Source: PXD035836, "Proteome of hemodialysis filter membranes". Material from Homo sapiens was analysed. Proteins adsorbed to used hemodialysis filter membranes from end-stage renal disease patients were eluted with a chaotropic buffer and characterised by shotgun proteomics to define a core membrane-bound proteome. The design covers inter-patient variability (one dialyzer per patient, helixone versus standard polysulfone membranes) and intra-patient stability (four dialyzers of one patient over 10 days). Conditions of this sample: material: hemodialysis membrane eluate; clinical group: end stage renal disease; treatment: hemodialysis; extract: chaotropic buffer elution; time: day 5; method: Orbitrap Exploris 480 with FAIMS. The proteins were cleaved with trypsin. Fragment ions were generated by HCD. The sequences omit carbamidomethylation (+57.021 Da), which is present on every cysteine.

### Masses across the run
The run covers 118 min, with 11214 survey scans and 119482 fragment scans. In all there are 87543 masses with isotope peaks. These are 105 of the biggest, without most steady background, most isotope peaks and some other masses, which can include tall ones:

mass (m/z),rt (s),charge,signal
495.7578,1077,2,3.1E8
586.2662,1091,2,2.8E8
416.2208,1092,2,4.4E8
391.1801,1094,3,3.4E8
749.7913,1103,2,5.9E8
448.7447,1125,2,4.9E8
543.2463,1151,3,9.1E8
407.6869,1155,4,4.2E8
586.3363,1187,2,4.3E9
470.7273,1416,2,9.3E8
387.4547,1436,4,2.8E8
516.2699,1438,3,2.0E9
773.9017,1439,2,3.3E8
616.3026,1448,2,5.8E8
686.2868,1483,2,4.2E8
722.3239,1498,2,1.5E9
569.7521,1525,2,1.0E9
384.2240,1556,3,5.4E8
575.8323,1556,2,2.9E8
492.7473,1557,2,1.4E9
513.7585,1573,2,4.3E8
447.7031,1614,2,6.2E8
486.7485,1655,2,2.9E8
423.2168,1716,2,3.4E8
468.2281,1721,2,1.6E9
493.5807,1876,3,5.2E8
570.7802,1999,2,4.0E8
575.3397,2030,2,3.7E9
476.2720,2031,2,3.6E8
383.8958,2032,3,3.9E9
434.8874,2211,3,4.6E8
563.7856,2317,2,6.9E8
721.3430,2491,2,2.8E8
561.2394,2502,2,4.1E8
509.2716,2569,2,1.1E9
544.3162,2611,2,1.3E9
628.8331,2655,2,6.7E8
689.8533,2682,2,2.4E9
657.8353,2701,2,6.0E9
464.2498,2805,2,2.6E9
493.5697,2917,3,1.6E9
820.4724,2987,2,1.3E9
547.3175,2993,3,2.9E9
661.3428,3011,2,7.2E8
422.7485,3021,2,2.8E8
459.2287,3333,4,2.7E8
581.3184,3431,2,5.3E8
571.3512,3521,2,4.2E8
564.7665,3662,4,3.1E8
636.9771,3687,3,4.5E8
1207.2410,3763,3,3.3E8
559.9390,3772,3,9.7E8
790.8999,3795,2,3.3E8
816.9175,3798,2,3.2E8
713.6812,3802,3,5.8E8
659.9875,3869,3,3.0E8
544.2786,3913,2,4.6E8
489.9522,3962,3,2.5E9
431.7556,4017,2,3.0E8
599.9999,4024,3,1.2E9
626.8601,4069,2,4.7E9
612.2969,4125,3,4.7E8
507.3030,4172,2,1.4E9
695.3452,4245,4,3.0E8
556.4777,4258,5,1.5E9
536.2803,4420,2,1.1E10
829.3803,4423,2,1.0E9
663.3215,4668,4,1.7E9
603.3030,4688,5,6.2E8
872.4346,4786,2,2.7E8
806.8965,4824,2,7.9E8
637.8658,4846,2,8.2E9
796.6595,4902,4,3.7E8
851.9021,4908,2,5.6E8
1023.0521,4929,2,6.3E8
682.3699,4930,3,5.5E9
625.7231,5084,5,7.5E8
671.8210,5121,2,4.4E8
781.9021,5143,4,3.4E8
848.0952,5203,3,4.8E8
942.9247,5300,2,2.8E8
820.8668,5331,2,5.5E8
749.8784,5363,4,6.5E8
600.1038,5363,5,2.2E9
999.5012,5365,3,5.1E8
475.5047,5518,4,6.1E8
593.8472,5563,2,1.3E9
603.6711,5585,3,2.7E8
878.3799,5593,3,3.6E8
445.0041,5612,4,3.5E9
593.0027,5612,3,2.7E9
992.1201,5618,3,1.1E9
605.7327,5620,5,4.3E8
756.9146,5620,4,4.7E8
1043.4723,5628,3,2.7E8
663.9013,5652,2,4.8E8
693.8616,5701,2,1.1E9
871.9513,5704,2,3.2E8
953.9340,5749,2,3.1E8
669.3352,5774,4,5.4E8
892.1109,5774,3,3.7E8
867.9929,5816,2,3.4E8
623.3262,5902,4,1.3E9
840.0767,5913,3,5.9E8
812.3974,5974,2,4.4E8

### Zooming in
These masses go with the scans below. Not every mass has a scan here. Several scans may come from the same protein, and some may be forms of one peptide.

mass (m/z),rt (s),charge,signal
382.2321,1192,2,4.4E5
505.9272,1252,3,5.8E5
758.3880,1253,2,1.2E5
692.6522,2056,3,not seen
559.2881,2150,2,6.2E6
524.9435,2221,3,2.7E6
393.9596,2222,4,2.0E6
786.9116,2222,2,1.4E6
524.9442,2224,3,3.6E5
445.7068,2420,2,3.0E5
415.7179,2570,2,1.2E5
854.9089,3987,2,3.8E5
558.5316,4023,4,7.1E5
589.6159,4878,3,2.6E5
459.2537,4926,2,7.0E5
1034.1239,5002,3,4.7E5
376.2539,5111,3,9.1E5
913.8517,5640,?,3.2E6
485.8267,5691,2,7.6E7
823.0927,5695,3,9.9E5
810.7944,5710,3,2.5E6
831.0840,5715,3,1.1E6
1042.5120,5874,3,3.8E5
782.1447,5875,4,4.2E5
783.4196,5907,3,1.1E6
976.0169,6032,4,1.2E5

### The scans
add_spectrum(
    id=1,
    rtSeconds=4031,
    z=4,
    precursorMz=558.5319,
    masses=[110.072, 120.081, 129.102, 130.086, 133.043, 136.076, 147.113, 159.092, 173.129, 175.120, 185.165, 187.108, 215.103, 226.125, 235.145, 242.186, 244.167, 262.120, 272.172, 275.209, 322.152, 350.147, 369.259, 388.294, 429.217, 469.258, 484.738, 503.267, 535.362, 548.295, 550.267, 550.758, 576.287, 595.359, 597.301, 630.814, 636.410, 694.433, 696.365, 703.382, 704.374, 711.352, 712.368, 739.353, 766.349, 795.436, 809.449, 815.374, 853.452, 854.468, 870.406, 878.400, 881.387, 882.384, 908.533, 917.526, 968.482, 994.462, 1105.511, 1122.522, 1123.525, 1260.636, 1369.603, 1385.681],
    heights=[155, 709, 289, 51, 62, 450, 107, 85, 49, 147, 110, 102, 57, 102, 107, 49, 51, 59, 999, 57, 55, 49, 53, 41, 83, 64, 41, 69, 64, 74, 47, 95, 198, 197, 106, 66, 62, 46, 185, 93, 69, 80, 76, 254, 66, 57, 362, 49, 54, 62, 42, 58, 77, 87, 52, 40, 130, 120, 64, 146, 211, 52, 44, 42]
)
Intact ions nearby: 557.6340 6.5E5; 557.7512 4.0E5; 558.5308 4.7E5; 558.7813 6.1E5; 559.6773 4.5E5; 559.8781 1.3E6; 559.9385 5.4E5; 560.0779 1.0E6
Assigned peaks: 175.120 is y1+, 272.172 is y2+, 550.267 is y4+, 429.217 is b4+, 576.287 is b5+, 739.353 is b6+, 548.295 is a5+, 120.081 is Imm-F, 136.076 is Imm-Y
Likeliest peptide: RGQSFYVQIDFSRPYDPR
Chance of being right: 0.80
Protein: Coagulation factor XIII A chain (F13A1, P00488), if the peptide is right

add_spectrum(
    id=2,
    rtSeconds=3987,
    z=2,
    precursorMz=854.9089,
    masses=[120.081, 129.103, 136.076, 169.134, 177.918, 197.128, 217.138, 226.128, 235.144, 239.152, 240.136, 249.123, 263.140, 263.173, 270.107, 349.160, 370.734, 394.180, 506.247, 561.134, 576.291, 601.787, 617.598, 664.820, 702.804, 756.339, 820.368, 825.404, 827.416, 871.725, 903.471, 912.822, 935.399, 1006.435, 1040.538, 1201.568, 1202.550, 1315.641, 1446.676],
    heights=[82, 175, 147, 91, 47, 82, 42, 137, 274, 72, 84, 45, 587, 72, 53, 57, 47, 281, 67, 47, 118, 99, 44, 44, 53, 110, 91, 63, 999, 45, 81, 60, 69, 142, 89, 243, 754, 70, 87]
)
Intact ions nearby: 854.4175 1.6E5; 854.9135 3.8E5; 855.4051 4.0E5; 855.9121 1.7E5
Assigned peaks: 576.291 is y4+, 820.368 is y6+, 935.399 is y7+, 1006.435 is y8+, 1202.550 is y10+, 601.787 is y10++, 1315.641 is y11+, 1446.676 is y12+, 263.140 is b2+, 394.180 is b3+, 235.144 is a2+, 169.134 is internal PV-CO, 197.128 is internal PV, 136.076 is Imm-Y
Likeliest peptide: YVMLPVADQ[+0.9840]DQCIR
Chance of being right: 0.90
Other contenders: YVMLPVADQDQ[+0.9840]CIR (0.10)
Protein: Haptoglobin (HP, P00738)

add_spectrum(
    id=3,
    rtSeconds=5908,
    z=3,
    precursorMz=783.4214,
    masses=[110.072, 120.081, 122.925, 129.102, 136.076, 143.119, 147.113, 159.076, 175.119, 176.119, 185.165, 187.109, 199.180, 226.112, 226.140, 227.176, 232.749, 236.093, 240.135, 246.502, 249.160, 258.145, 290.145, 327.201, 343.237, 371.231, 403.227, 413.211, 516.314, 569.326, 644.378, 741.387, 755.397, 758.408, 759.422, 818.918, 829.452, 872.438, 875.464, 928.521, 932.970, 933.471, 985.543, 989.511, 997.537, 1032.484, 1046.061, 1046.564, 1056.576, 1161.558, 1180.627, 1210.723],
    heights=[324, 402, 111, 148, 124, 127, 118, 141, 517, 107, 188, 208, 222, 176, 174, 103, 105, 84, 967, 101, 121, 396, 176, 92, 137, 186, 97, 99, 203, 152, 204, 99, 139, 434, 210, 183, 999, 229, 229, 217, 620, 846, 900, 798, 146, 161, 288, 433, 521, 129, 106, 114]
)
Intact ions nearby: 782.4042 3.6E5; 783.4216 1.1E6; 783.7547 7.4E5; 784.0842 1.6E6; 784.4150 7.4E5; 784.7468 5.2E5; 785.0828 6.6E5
Assigned peaks: 175.119 is y1+, 290.145 is y2+, 403.227 is y3+, 516.314 is y4+, 644.378 is y5+, 758.408 is y6+, 829.452 is y7+, 928.521 is y8+, 985.543 is y9+, 1056.576 is y10+, 818.918 is y15++, 875.464 is y16++, 932.970 is y17++, 989.511 is y18++, 1046.061 is y19++, 159.076 is b2+, 258.145 is b3+, 371.231 is b4+, 741.387 is y6-NH3+, 240.135 is b3-H2O+, 199.180 is internal LL-CO, 227.176 is internal LL, 413.211 is internal VANQ, 933.471 is y17++ isotope, 1046.564 is y19++ isotope
Likeliest peptide: GTVLLDLQETSLAGVANQLLDR and a sodium ion in place of a proton (+21.982 Da), position not fixed by the fragments
Chance of being right: 0.90
Protein: Band 3 anion transport protein (SLC4A1, P02730)

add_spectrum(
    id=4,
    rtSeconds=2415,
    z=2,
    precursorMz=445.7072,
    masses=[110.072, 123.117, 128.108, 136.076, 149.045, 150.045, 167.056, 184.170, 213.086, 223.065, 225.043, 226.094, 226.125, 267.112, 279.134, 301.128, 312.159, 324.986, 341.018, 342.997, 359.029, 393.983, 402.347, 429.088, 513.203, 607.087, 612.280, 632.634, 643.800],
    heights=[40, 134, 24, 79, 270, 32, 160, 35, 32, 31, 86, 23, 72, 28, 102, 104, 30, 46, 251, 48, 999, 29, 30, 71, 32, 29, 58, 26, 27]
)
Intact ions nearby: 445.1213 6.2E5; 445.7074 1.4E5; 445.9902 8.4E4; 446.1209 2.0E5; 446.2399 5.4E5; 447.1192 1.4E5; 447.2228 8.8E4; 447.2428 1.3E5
Assigned peaks: 279.134 is y2+, 301.128 is b2+, 513.203 is b4+, 612.280 is b5+, 110.072 is Imm-H, 136.076 is Imm-Y
Likeliest peptide: YHPDVPY
Chance of being right: 0.30
Protein: Band 3 anion transport protein (SLC4A1, P02730), if the peptide is right

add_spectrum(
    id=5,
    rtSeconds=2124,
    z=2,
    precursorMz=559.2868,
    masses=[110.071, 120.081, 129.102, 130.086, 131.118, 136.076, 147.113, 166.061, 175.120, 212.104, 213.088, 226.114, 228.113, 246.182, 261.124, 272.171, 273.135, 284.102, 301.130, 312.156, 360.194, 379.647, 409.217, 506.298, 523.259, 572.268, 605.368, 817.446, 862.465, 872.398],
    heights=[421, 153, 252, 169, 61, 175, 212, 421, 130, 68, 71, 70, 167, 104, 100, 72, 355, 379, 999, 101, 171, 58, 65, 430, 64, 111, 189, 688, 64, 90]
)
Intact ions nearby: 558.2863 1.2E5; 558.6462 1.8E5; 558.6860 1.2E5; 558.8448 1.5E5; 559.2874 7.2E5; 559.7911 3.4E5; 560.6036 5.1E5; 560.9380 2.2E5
Assigned peaks: 147.113 is y1+, 246.182 is y2+, 506.298 is y4+, 605.368 is y5+, 817.446 is y7+, 301.130 is b2+, 872.398 is b7+, 129.102 is y1-H2O+, 130.086 is y1-NH3+, 273.135 is a2+, 213.088 is internal PD, 261.124 is internal PY, 312.156 is internal PDV, 360.194 is internal VPY, 110.071 is Imm-H, 136.076 is Imm-Y
Likeliest peptide: YHPDVPYVK
Chance of being right: 0.99
Protein: Band 3 anion transport protein (SLC4A1, P02730)

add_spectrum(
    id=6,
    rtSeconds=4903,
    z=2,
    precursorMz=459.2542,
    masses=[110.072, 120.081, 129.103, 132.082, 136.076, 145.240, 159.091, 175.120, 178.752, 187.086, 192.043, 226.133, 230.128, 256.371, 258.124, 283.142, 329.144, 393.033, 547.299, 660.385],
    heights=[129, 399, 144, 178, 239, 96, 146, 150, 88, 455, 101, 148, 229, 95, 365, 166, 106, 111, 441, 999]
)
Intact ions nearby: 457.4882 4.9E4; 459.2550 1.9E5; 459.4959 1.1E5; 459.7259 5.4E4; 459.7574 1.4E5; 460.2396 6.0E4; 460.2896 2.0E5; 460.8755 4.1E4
Assigned peaks: 175.120 is y1+, 547.299 is y4+, 660.385 is y5+, 258.124 is b2+, 230.128 is a2+, 159.091 is Imm-W
Likeliest peptide: WALSVWR
Chance of being right: 0.85
Other contenders: WAVERTR (0.05)
Protein: Cortactin-binding protein 2 (CTTNBP2, Q8WZ74)

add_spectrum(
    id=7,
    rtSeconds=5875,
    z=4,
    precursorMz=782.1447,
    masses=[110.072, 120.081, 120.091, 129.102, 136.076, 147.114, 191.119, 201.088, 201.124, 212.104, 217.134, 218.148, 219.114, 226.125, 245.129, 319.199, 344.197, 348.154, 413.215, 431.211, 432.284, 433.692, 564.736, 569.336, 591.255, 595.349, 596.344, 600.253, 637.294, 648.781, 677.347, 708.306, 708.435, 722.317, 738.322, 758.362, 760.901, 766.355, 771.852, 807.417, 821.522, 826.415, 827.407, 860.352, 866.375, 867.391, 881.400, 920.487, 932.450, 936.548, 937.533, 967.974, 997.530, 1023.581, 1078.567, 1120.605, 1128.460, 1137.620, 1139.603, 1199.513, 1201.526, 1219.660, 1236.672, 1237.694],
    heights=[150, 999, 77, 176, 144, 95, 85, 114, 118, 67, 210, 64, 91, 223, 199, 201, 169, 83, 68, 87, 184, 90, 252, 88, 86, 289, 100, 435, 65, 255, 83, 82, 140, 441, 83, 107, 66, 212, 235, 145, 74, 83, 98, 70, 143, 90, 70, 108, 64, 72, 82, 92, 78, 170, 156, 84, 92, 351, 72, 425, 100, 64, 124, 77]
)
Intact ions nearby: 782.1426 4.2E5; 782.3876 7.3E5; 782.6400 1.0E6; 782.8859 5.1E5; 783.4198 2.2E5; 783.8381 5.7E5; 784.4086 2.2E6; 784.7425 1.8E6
Assigned peaks: 147.114 is y1+, 218.148 is y2+, 319.199 is y3+, 432.284 is y4+, 595.349 is y5+, 708.435 is y6+, 821.522 is y7+, 936.548 is y8+, 1023.581 is y9+, 1137.620 is y10+, 1236.672 is y11+, 431.211 is b4+, 591.255 is b5+, 738.322 is b6+, 866.375 is b7+, 433.692 is b7++, 1128.460 is b9+, 564.736 is b9++, 1199.513 is b10+, 600.253 is b10++, 648.781 is b11++, 722.317 is b12++, 771.852 is b13++, 129.102 is y1-H2O+, 201.124 is y2-NH3+, 1120.605 is y10-NH3+, 1219.660 is y11-NH3+, 191.119 is internal FA-CO, 201.088 is internal AE, 217.134 is internal PF-CO, 219.114 is internal FA, 245.129 is internal PF, 344.197 is internal PFV, 348.154 is internal FAE, 110.072 is Imm-H, 120.081 is Imm-F, 136.076 is Imm-Y
Likeliest peptide: HGHVCFQFDAPFVFAEVNSDLIYITAK
Chance of being right: 0.90
Protein: Coagulation factor XIII A chain (F13A1, P00488)

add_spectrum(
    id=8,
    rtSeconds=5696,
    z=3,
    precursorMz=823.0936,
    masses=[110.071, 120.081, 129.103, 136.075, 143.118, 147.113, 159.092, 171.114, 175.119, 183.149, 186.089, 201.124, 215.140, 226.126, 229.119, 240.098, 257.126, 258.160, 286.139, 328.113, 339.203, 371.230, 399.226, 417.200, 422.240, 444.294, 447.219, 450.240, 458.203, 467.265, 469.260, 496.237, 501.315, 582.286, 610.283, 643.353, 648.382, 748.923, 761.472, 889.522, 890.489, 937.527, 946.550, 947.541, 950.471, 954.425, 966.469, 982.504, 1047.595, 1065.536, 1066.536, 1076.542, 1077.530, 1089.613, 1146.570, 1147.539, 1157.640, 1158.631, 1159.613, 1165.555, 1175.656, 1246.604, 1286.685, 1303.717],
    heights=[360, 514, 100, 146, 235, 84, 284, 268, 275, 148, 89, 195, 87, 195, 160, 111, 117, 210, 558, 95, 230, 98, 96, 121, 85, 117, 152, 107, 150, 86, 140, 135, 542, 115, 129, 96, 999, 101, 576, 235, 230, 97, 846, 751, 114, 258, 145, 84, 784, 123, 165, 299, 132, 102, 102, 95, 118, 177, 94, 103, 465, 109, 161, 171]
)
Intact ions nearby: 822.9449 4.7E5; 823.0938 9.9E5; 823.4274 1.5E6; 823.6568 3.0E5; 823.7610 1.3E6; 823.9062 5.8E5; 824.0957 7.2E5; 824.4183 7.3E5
Assigned peaks: 175.119 is y1+, 444.294 is y4+, 501.315 is y5+, 648.382 is y6+, 761.472 is y7+, 889.522 is y8+, 946.550 is y9+, 1047.595 is y10+, 1175.656 is y11+, 1303.717 is y12+, 171.114 is b2+, 286.139 is b3+, 399.226 is b4+, 954.425 is b10+, 1157.640 is y11-H2O+, 1158.631 is y11-NH3+, 1286.685 is y12-NH3+, 643.353 is y12-H2O++, 748.923 is y14-NH3++, 496.237 is b5-NH3+, 610.283 is b7-NH3+, 1147.539 is b12-NH3+, 143.118 is a2+, 371.230 is a4+, 186.089 is internal GQ, 201.124 is internal LD-CO, 229.119 is internal LD, 257.126 is internal QQ, 328.113 is internal PDD, 339.203 is internal PLQ, 467.265 is internal PLQQ, 120.081 is Imm-F
Likeliest peptide: GLDLNGGPDDPLQQTGQLFGGLVR
Chance of being right: 0.99
Protein: Band 3 anion transport protein (SLC4A1, P02730)

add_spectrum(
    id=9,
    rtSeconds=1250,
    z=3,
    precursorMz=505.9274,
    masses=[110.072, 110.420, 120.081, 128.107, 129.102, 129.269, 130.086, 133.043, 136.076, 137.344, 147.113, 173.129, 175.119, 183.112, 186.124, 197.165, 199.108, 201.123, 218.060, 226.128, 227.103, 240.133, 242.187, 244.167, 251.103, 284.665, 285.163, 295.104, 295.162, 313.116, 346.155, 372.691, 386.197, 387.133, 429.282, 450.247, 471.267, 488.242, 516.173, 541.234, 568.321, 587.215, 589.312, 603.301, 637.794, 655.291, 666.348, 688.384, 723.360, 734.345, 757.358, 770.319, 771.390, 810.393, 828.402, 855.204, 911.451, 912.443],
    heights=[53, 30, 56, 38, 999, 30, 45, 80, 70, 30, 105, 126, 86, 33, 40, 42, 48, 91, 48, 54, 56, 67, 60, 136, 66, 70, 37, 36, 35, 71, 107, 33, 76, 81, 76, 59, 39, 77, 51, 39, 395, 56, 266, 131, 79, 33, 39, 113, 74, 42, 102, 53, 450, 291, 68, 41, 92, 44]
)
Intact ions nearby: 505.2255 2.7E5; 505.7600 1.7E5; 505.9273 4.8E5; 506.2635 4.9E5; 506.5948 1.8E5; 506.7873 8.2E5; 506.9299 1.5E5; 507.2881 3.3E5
Assigned peaks: 147.113 is y1+, 244.167 is y2+, 429.282 is y4+, 589.312 is y5+, 295.162 is y5++, 688.384 is y6+, 637.794 is y11++, 242.187 is b2+, 757.358 is b6+, 828.402 is b7+, 129.102 is y1-H2O+, 130.086 is y1-NH3+, 226.128 is b4-NH3++, 810.393 is b7-H2O+, 346.155 is internal CGK, 387.133 is internal PEC, 587.215 is internal PECEA, 133.043 is Imm-C(cam)
Likeliest peptide: KLPECEAVCGKPK
Chance of being right: 0.99
Protein: Haptoglobin (HP, P00738) (or a close relative)

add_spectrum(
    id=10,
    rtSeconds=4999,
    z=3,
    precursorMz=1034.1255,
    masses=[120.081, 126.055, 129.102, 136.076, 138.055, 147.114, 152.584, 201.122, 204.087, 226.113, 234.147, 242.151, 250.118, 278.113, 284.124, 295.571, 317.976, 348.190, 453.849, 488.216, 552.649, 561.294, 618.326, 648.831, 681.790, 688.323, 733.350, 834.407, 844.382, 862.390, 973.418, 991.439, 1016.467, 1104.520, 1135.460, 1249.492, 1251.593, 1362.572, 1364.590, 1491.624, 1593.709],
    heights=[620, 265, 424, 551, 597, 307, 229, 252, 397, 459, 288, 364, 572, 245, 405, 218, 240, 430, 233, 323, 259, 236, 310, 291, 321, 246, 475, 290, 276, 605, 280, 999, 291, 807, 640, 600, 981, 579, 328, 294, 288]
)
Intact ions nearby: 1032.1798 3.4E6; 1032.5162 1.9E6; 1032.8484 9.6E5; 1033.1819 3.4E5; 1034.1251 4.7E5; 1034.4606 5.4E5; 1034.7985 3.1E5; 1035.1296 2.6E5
Assigned peaks: 147.114 is y1+, 234.147 is y2+, 348.190 is y3+, 561.294 is y5+, 618.326 is y6+, 733.350 is y7+, 862.390 is y8+, 991.439 is y9+, 1104.520 is y10+, 1251.593 is y11+, 278.113 is b2+, 1135.460 is b10+, 1249.492 is b11+, 1362.572 is b12+, 681.790 is b12++, 129.102 is y1-H2O+, 844.382 is y8-H2O+, 973.418 is y9-H2O+, 1593.709 is y14-NH3+, 250.118 is a2+, 242.151 is internal LQ, 488.216 is internal LQMD, 120.081 is Imm-F, 136.076 is Imm-Y
Likeliest peptide: NYFSAHDNDANLQMDIFLEEDGNVNSK
Chance of being right: 0.99
Protein: Coagulation factor XIII A chain (F13A1, P00488)

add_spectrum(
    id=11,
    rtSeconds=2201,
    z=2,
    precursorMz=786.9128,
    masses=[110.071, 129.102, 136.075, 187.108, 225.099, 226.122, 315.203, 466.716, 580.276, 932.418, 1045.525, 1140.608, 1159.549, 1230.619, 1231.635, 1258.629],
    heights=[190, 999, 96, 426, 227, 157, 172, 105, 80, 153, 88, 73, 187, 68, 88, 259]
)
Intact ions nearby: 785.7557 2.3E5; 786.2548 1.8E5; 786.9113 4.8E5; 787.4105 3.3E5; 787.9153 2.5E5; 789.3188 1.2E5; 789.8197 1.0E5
Assigned peaks: 187.108 is y2+, 315.203 is y3+, 1140.608 is y12+, 225.099 is b2+, 932.418 is b9+, 466.716 is b9++, 1045.525 is b10+, 1159.549 is b12+, 580.276 is b12++, 1258.629 is b13+, 1230.619 is a13+, 110.071 is Imm-H
Likeliest peptide: HSHAGELEALGGVKPA
Chance of being right: 0.90
Protein: Band 3 anion transport protein (SLC4A1, P02730)

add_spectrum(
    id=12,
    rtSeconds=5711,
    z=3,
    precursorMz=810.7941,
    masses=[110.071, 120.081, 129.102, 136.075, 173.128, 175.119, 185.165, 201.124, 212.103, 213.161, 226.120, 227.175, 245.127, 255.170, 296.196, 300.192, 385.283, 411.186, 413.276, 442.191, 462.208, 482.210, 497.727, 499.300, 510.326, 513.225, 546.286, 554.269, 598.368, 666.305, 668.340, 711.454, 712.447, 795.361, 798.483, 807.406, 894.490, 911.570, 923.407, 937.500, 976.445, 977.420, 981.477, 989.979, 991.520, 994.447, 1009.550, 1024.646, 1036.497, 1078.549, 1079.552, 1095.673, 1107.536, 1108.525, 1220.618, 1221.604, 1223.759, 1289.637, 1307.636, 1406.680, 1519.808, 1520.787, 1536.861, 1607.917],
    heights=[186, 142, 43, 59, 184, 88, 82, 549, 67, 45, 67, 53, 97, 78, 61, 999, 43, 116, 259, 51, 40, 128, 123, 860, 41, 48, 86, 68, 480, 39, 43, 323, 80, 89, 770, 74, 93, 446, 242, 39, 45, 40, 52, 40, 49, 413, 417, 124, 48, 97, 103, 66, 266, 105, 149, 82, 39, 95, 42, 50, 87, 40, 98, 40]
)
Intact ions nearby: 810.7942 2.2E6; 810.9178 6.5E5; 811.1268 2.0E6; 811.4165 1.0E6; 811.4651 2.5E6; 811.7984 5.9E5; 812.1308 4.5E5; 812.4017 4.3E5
Assigned peaks: 175.119 is y1+, 499.300 is y4+, 598.368 is y5+, 711.454 is y6+, 798.483 is y7+, 911.570 is y8+, 1024.646 is y9+, 1095.673 is y10+, 1223.759 is y11+, 1536.861 is y14+, 1607.917 is y15+, 1009.550 is y19++, 201.124 is b2+, 300.192 is b3+, 413.276 is b4+, 510.326 is b5+, 894.490 is b9+, 1519.808 is b15+, 173.128 is a2+, 385.283 is a4+, 185.165 is internal LV-CO, 213.161 is internal LV, 227.175 is internal LL, 296.196 is internal VPV, 411.186 is internal PPTD, 442.191 is internal PSEQ
Likeliest peptide: SLVLPPTDAPSEQALLSLVPVQR
Chance of being right: 0.99
Protein: Band 3 anion transport protein (SLC4A1, P02730)

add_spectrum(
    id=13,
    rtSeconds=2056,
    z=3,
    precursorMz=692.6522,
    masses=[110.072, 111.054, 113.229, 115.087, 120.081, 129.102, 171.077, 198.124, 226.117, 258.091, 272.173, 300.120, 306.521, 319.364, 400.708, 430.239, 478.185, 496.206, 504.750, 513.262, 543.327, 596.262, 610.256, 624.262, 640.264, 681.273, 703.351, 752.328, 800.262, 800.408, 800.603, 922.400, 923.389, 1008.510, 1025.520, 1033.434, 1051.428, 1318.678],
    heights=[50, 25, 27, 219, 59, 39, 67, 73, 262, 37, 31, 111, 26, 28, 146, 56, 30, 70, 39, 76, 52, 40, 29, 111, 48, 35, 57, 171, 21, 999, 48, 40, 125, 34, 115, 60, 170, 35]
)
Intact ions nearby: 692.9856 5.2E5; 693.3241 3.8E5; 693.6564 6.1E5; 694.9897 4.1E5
Assigned peaks: 272.173 is y2+, 430.239 is y4+, 543.327 is y5+, 703.351 is y6+, 800.408 is y7+, 400.708 is y7++, 110.072 is Imm-H, 120.081 is Imm-F
Likeliest peptide: YCQEHWPFQPCLTGRP
Chance of being right: 0.80
Other contenders: YCQEHWFPQPCLTGRP (0.10)
Protein: Testis-expressed protein 48 (TEX48, A0A1B0GUV7), if the peptide is right

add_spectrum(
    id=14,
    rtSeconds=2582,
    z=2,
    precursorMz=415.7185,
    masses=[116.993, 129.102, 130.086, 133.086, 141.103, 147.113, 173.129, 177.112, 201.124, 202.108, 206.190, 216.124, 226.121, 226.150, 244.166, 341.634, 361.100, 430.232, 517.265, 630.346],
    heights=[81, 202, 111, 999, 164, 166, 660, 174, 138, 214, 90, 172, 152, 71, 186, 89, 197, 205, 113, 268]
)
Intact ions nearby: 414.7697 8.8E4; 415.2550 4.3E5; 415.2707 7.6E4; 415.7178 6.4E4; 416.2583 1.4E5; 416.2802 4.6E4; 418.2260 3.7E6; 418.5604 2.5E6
Assigned peaks: 147.113 is y1+, 244.166 is y2+, 430.232 is y4+, 517.265 is y5+, 630.346 is y6+, 129.102 is y1-H2O+, 130.086 is y1-NH3+
Likeliest peptide: EALSADPK
Chance of being right: 0.99
Protein: Megakaryocyte-associated tyrosine-protein kinase (MATK, P42679)

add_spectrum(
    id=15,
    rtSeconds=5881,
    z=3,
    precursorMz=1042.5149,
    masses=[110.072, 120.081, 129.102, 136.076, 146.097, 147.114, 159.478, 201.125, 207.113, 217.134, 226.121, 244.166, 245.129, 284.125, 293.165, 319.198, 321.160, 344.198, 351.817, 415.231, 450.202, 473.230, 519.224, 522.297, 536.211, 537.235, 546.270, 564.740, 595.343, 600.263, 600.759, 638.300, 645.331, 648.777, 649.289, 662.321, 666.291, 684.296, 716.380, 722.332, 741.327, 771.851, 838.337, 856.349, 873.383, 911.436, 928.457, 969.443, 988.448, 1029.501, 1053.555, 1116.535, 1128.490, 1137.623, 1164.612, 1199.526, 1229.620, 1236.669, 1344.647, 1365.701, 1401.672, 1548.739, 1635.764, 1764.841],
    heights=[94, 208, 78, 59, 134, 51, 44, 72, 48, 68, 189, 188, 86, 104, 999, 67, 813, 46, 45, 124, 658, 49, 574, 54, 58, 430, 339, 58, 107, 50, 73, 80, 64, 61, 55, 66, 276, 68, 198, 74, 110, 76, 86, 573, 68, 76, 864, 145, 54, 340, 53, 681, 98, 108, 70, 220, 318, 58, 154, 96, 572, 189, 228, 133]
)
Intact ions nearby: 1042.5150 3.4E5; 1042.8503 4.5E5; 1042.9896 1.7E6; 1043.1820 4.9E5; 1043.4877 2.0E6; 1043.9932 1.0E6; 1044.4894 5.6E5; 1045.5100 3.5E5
Same neutral mass as scan 7, in a different charge state and at about the same time. Recurring here: that scan's b10++, b11++, b13++, y1+, y3+, y5+, y10+ and y11+.
Assigned peaks: 147.114 is y1+, 319.198 is y3+, 595.343 is y5+, 1137.623 is y10+, 1236.669 is y11+, 1365.701 is y12+, 1128.490 is b9+, 564.740 is b9++, 1199.526 is b10+, 600.263 is b10++, 648.777 is b11++, 771.851 is b13++, 129.102 is y1-H2O+, 201.125 is y2-NH3+, 110.072 is Imm-H, 120.081 is Imm-F, 136.076 is Imm-Y, 600.759 is b10++ isotope
Likeliest peptide: HGHVCFQFDAPFVFAEVNSDLIYITAK
Chance of being right: 0.90
Protein: Coagulation factor XIII A chain (F13A1, P00488)

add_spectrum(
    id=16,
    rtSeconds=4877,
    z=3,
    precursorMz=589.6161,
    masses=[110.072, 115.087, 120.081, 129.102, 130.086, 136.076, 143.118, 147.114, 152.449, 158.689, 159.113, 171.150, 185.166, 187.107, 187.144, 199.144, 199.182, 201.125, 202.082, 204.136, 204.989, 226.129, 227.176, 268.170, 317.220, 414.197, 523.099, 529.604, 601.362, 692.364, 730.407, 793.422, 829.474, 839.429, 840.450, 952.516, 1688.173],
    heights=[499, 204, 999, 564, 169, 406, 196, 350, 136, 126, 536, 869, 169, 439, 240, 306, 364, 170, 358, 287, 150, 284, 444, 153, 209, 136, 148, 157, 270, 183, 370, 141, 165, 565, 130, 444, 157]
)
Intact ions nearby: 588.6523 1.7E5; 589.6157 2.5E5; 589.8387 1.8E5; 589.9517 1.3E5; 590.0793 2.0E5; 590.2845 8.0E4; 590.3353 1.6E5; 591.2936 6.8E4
Assigned peaks: 147.114 is y1+, 204.136 is y2+, 317.220 is y3+, 159.113 is y3++, 601.362 is y6+, 730.407 is y7+, 829.474 is y8+, 202.082 is b2+, 129.102 is y1-H2O+, 130.086 is y1-NH3+, 187.107 is y2-NH3+, 414.197 is internal VENA, 120.081 is Imm-F
Likeliest peptide: SNVDMDFEVENAVLGK
Chance of being right: 0.90
Protein: Coagulation factor XIII A chain (F13A1, P00488)

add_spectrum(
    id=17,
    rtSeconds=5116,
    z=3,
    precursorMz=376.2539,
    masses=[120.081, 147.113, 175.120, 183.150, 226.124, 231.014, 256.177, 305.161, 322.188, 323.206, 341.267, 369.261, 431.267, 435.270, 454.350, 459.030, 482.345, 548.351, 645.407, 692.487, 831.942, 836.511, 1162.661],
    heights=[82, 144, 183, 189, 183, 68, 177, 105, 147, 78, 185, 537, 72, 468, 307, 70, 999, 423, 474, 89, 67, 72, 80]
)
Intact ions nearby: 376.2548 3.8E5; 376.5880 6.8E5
Assigned peaks: 175.120 is y1+, 322.188 is y2+, 435.270 is y3+, 548.351 is y4+, 645.407 is y5+, 323.206 is y5++, 256.177 is b2+, 369.261 is b3+, 482.345 is b4+, 692.487 is b6+, 305.161 is y2-NH3+, 341.267 is a3+, 454.350 is a4+, 120.081 is Imm-F
Likeliest peptide: RVLLPLIFR
Chance of being right: 0.99
Protein: Band 3 anion transport protein (SLC4A1, P02730)

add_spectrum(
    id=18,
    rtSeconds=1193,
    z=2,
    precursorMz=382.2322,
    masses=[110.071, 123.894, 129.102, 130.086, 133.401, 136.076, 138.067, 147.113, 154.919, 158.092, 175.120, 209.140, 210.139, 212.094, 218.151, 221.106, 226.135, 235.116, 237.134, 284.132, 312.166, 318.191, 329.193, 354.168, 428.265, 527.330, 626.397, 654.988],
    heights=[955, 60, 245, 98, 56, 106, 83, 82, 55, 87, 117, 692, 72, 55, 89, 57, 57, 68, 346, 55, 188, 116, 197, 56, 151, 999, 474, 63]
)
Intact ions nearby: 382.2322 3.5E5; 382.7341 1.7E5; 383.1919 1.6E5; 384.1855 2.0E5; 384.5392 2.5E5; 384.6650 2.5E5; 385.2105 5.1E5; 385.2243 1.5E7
Assigned peaks: 175.120 is y1+, 329.193 is y3+, 428.265 is y4+, 527.330 is y5+, 626.397 is y6+, 237.134 is b2+, 158.092 is y1-NH3+, 312.166 is y3-NH3+, 318.191 is b3-H2O+, 209.140 is a2+, 110.071 is Imm-H
Likeliest peptide: HVVVPGR
Chance of being right: 0.99
Protein: STAM-binding protein (STAMBP, O95630)

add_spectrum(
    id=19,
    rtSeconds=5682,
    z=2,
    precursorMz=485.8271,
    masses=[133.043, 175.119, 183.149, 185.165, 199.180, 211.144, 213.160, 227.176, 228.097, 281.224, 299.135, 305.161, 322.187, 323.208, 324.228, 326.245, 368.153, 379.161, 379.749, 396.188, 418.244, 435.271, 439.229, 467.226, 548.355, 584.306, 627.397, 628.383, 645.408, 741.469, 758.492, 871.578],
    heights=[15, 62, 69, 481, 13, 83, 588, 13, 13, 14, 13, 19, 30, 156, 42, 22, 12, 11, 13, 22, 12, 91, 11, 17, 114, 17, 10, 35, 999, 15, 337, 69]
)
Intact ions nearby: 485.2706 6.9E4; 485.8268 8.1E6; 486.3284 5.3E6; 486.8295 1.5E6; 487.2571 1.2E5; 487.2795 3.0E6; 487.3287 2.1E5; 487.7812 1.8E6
Relative to scan 17, this peptide measures about 156.10 Da lighter. The peaks in common include that scan's y1+, y2+, y3+, y4+, y5+ and y5++. Shifted by that mass: scan 17's b3+ to 213.160 (b2+ here), b4+ to 326.245 (b3+ here).
Assigned peaks: 175.119 is y1+, 322.187 is y2+, 435.271 is y3+, 548.355 is y4+, 645.408 is y5+, 323.208 is y5++, 758.492 is y6+, 379.749 is y6++, 871.578 is y7+, 213.160 is b2+, 326.245 is b3+, 305.161 is y2-NH3+, 418.244 is y3-NH3+, 628.383 is y5-NH3+, 741.469 is y6-NH3+, 185.165 is a2+, 183.149 is internal LP-CO, 199.180 is internal LL-CO, 211.144 is internal LP, 227.176 is internal LL, 324.228 is internal LLP
Likeliest peptide: VLLPLIFR
Chance of being right: 0.99
Protein: Band 3 anion transport protein (SLC4A1, P02730)

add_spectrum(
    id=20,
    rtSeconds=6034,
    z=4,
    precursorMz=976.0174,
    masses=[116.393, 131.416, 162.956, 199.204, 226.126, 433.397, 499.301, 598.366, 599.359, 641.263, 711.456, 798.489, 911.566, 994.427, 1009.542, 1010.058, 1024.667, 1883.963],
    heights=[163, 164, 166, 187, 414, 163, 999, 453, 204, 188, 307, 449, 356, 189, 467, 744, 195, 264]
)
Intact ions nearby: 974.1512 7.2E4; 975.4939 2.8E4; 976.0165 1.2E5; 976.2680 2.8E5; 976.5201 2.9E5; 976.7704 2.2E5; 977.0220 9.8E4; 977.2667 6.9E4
Against scan 12, the neutral mass is about 1470.68 Da heavier. Recurring here: scan 12's y4+, y5+, y6+, y7+, y8+, y9+ and y19++. Moved by the same mass: scan 12's b4+ to 1883.963 (b17+ here).
Assigned peaks: 499.301 is y4+, 598.366 is y5+, 711.456 is y6+, 798.489 is y7+, 911.566 is y8+, 1024.667 is y9+, 1009.542 is y19++, 1883.963 is b17+
Likeliest peptide: GELLHSLEGFLDCSLVLPPTDAPSEQALLSLVPVQR
Chance of being right: 0.60
Protein: Band 3 anion transport protein (SLC4A1, P02730), if the peptide is right

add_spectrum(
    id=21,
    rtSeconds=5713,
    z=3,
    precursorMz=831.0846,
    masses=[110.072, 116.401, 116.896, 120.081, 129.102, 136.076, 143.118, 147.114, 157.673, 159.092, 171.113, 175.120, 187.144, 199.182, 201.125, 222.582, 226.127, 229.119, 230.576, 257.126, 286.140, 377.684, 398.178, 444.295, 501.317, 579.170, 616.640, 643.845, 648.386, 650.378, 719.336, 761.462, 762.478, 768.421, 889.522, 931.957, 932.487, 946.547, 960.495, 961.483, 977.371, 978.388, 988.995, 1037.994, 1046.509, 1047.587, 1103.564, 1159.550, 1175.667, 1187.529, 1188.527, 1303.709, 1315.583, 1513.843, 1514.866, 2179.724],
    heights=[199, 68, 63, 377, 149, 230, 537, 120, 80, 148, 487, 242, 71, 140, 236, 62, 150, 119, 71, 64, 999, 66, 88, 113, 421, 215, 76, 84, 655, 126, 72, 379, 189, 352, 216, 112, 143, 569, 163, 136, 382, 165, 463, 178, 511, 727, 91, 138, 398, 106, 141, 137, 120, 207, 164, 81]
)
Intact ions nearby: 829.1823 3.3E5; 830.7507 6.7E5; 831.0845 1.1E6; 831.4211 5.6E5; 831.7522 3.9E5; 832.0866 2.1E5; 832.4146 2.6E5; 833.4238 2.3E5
Against scan 8, the neutral mass is about 23.97 Da heavier. Recurring here: scan 8's y5+, y6+, y7+, y8+, y9+, y10+, y11+ and y12+. Moved by the same mass: scan 8's b10+ to 978.388.
Assigned peaks: 175.120 is y1+, 444.295 is y4+, 501.317 is y5+, 648.386 is y6+, 761.462 is y7+, 889.522 is y8+, 946.547 is y9+, 1047.587 is y10+, 1175.667 is y11+, 1303.709 is y12+, 1513.843 is y14+, 961.483 is y18++, 1103.564 is y21++, 171.113 is b2+, 286.140 is b3+, 978.388 is b10+, 1188.527 is b12+, 643.845 is y12-NH3++, 1037.994 is y20-H2O++, 143.118 is a2+, 201.125 is internal LD-CO, 229.119 is internal LD, 257.126 is internal QQ, 120.081 is Imm-F
Likeliest peptide: GLDLNGGPDDPLQQTGQLFGGLVR, carrying an aluminium ion in place of three protons (+23.958 Da) at an undetermined site
Chance of being right: 0.90
Protein: Band 3 anion transport protein (SLC4A1, P02730)

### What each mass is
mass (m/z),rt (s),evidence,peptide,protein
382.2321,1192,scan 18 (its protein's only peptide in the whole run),HVVVPGR,STAMBP (rests on one peptide)
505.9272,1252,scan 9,KLPECEAVCGKPK,HP (or a close relative)
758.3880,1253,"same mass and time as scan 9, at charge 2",KLPECEAVCGKPK,HP (or a close relative)
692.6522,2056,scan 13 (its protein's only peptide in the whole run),YCQEHWPFQPCLTGRP (uncertain),"TEX48, if the peptide is right (rests on one peptide)"
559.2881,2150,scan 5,YHPDVPYVK,SLC4A1
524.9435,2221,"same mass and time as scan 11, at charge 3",HSHAGELEALGGVKPA,SLC4A1
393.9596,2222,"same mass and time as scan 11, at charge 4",HSHAGELEALGGVKPA,SLC4A1
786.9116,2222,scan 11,HSHAGELEALGGVKPA,SLC4A1
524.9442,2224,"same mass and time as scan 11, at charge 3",HSHAGELEALGGVKPA,SLC4A1
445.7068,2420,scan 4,YHPDVPY (only a guess),"SLC4A1, if the peptide is right"
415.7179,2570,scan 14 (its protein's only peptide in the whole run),EALSADPK,MATK (rests on one peptide)
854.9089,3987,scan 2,YVMLPVADQ[+0.9840]DQCIR (site uncertain),HP
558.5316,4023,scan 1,RGQSFYVQIDFSRPYDPR (uncertain),"F13A1, if the peptide is right"
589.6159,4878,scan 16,SNVDMDFEVENAVLGK,F13A1
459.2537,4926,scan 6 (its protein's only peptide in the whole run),WALSVWR,CTTNBP2 (rests on one peptide)
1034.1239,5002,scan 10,NYFSAHDNDANLQMDIFLEEDGNVNSK,F13A1
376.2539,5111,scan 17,RVLLPLIFR,SLC4A1
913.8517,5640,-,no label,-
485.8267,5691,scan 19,VLLPLIFR,SLC4A1
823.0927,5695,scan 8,GLDLNGGPDDPLQQTGQLFGGLVR,SLC4A1
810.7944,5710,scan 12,SLVLPPTDAPSEQALLSLVPVQR,SLC4A1
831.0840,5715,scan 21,GLDLNGGPDDPLQQTGQLFGGLVR with an aluminium ion in place of three protons (+23.958 Da); the site is not settled,SLC4A1
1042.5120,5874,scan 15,HGHVCFQFDAPFVFAEVNSDLIYITAK,F13A1
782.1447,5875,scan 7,HGHVCFQFDAPFVFAEVNSDLIYITAK,F13A1
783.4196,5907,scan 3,"GTVLLDLQETSLAGVANQLLDR and a sodium ion in place of a proton (+21.982 Da), position not fixed by the fragments",SLC4A1
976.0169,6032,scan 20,GELLHSLEGFLDCSLVLPPTDAPSEQALLSLVPVQR (uncertain),"SLC4A1, if the peptide is right"

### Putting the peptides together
- Scans 2 and 9: 2 peptides of Haptoglobin (HP, P00738). These scans cover residues 141-153 and 298-311 of its 406 residues. 1 of the peptides could also come from a close relative.
- Scans 3, 5, 8, 11, 12, 17, 19 and 21: 7 peptides of Band 3 anion transport protein (SLC4A1, P02730). These scans cover residues 117-138, 161-176, 318-340, 361-384, 818-826 and 871-879 of its 911 residues. Scans 4 and 20 may belong here too.
- Scans 7, 10, 15 and 16: 3 peptides of Coagulation factor XIII A chain (F13A1, P00488). These scans cover residues 338-364, 420-446 and 517-532 of its 732 residues. Scan 1 may belong here too.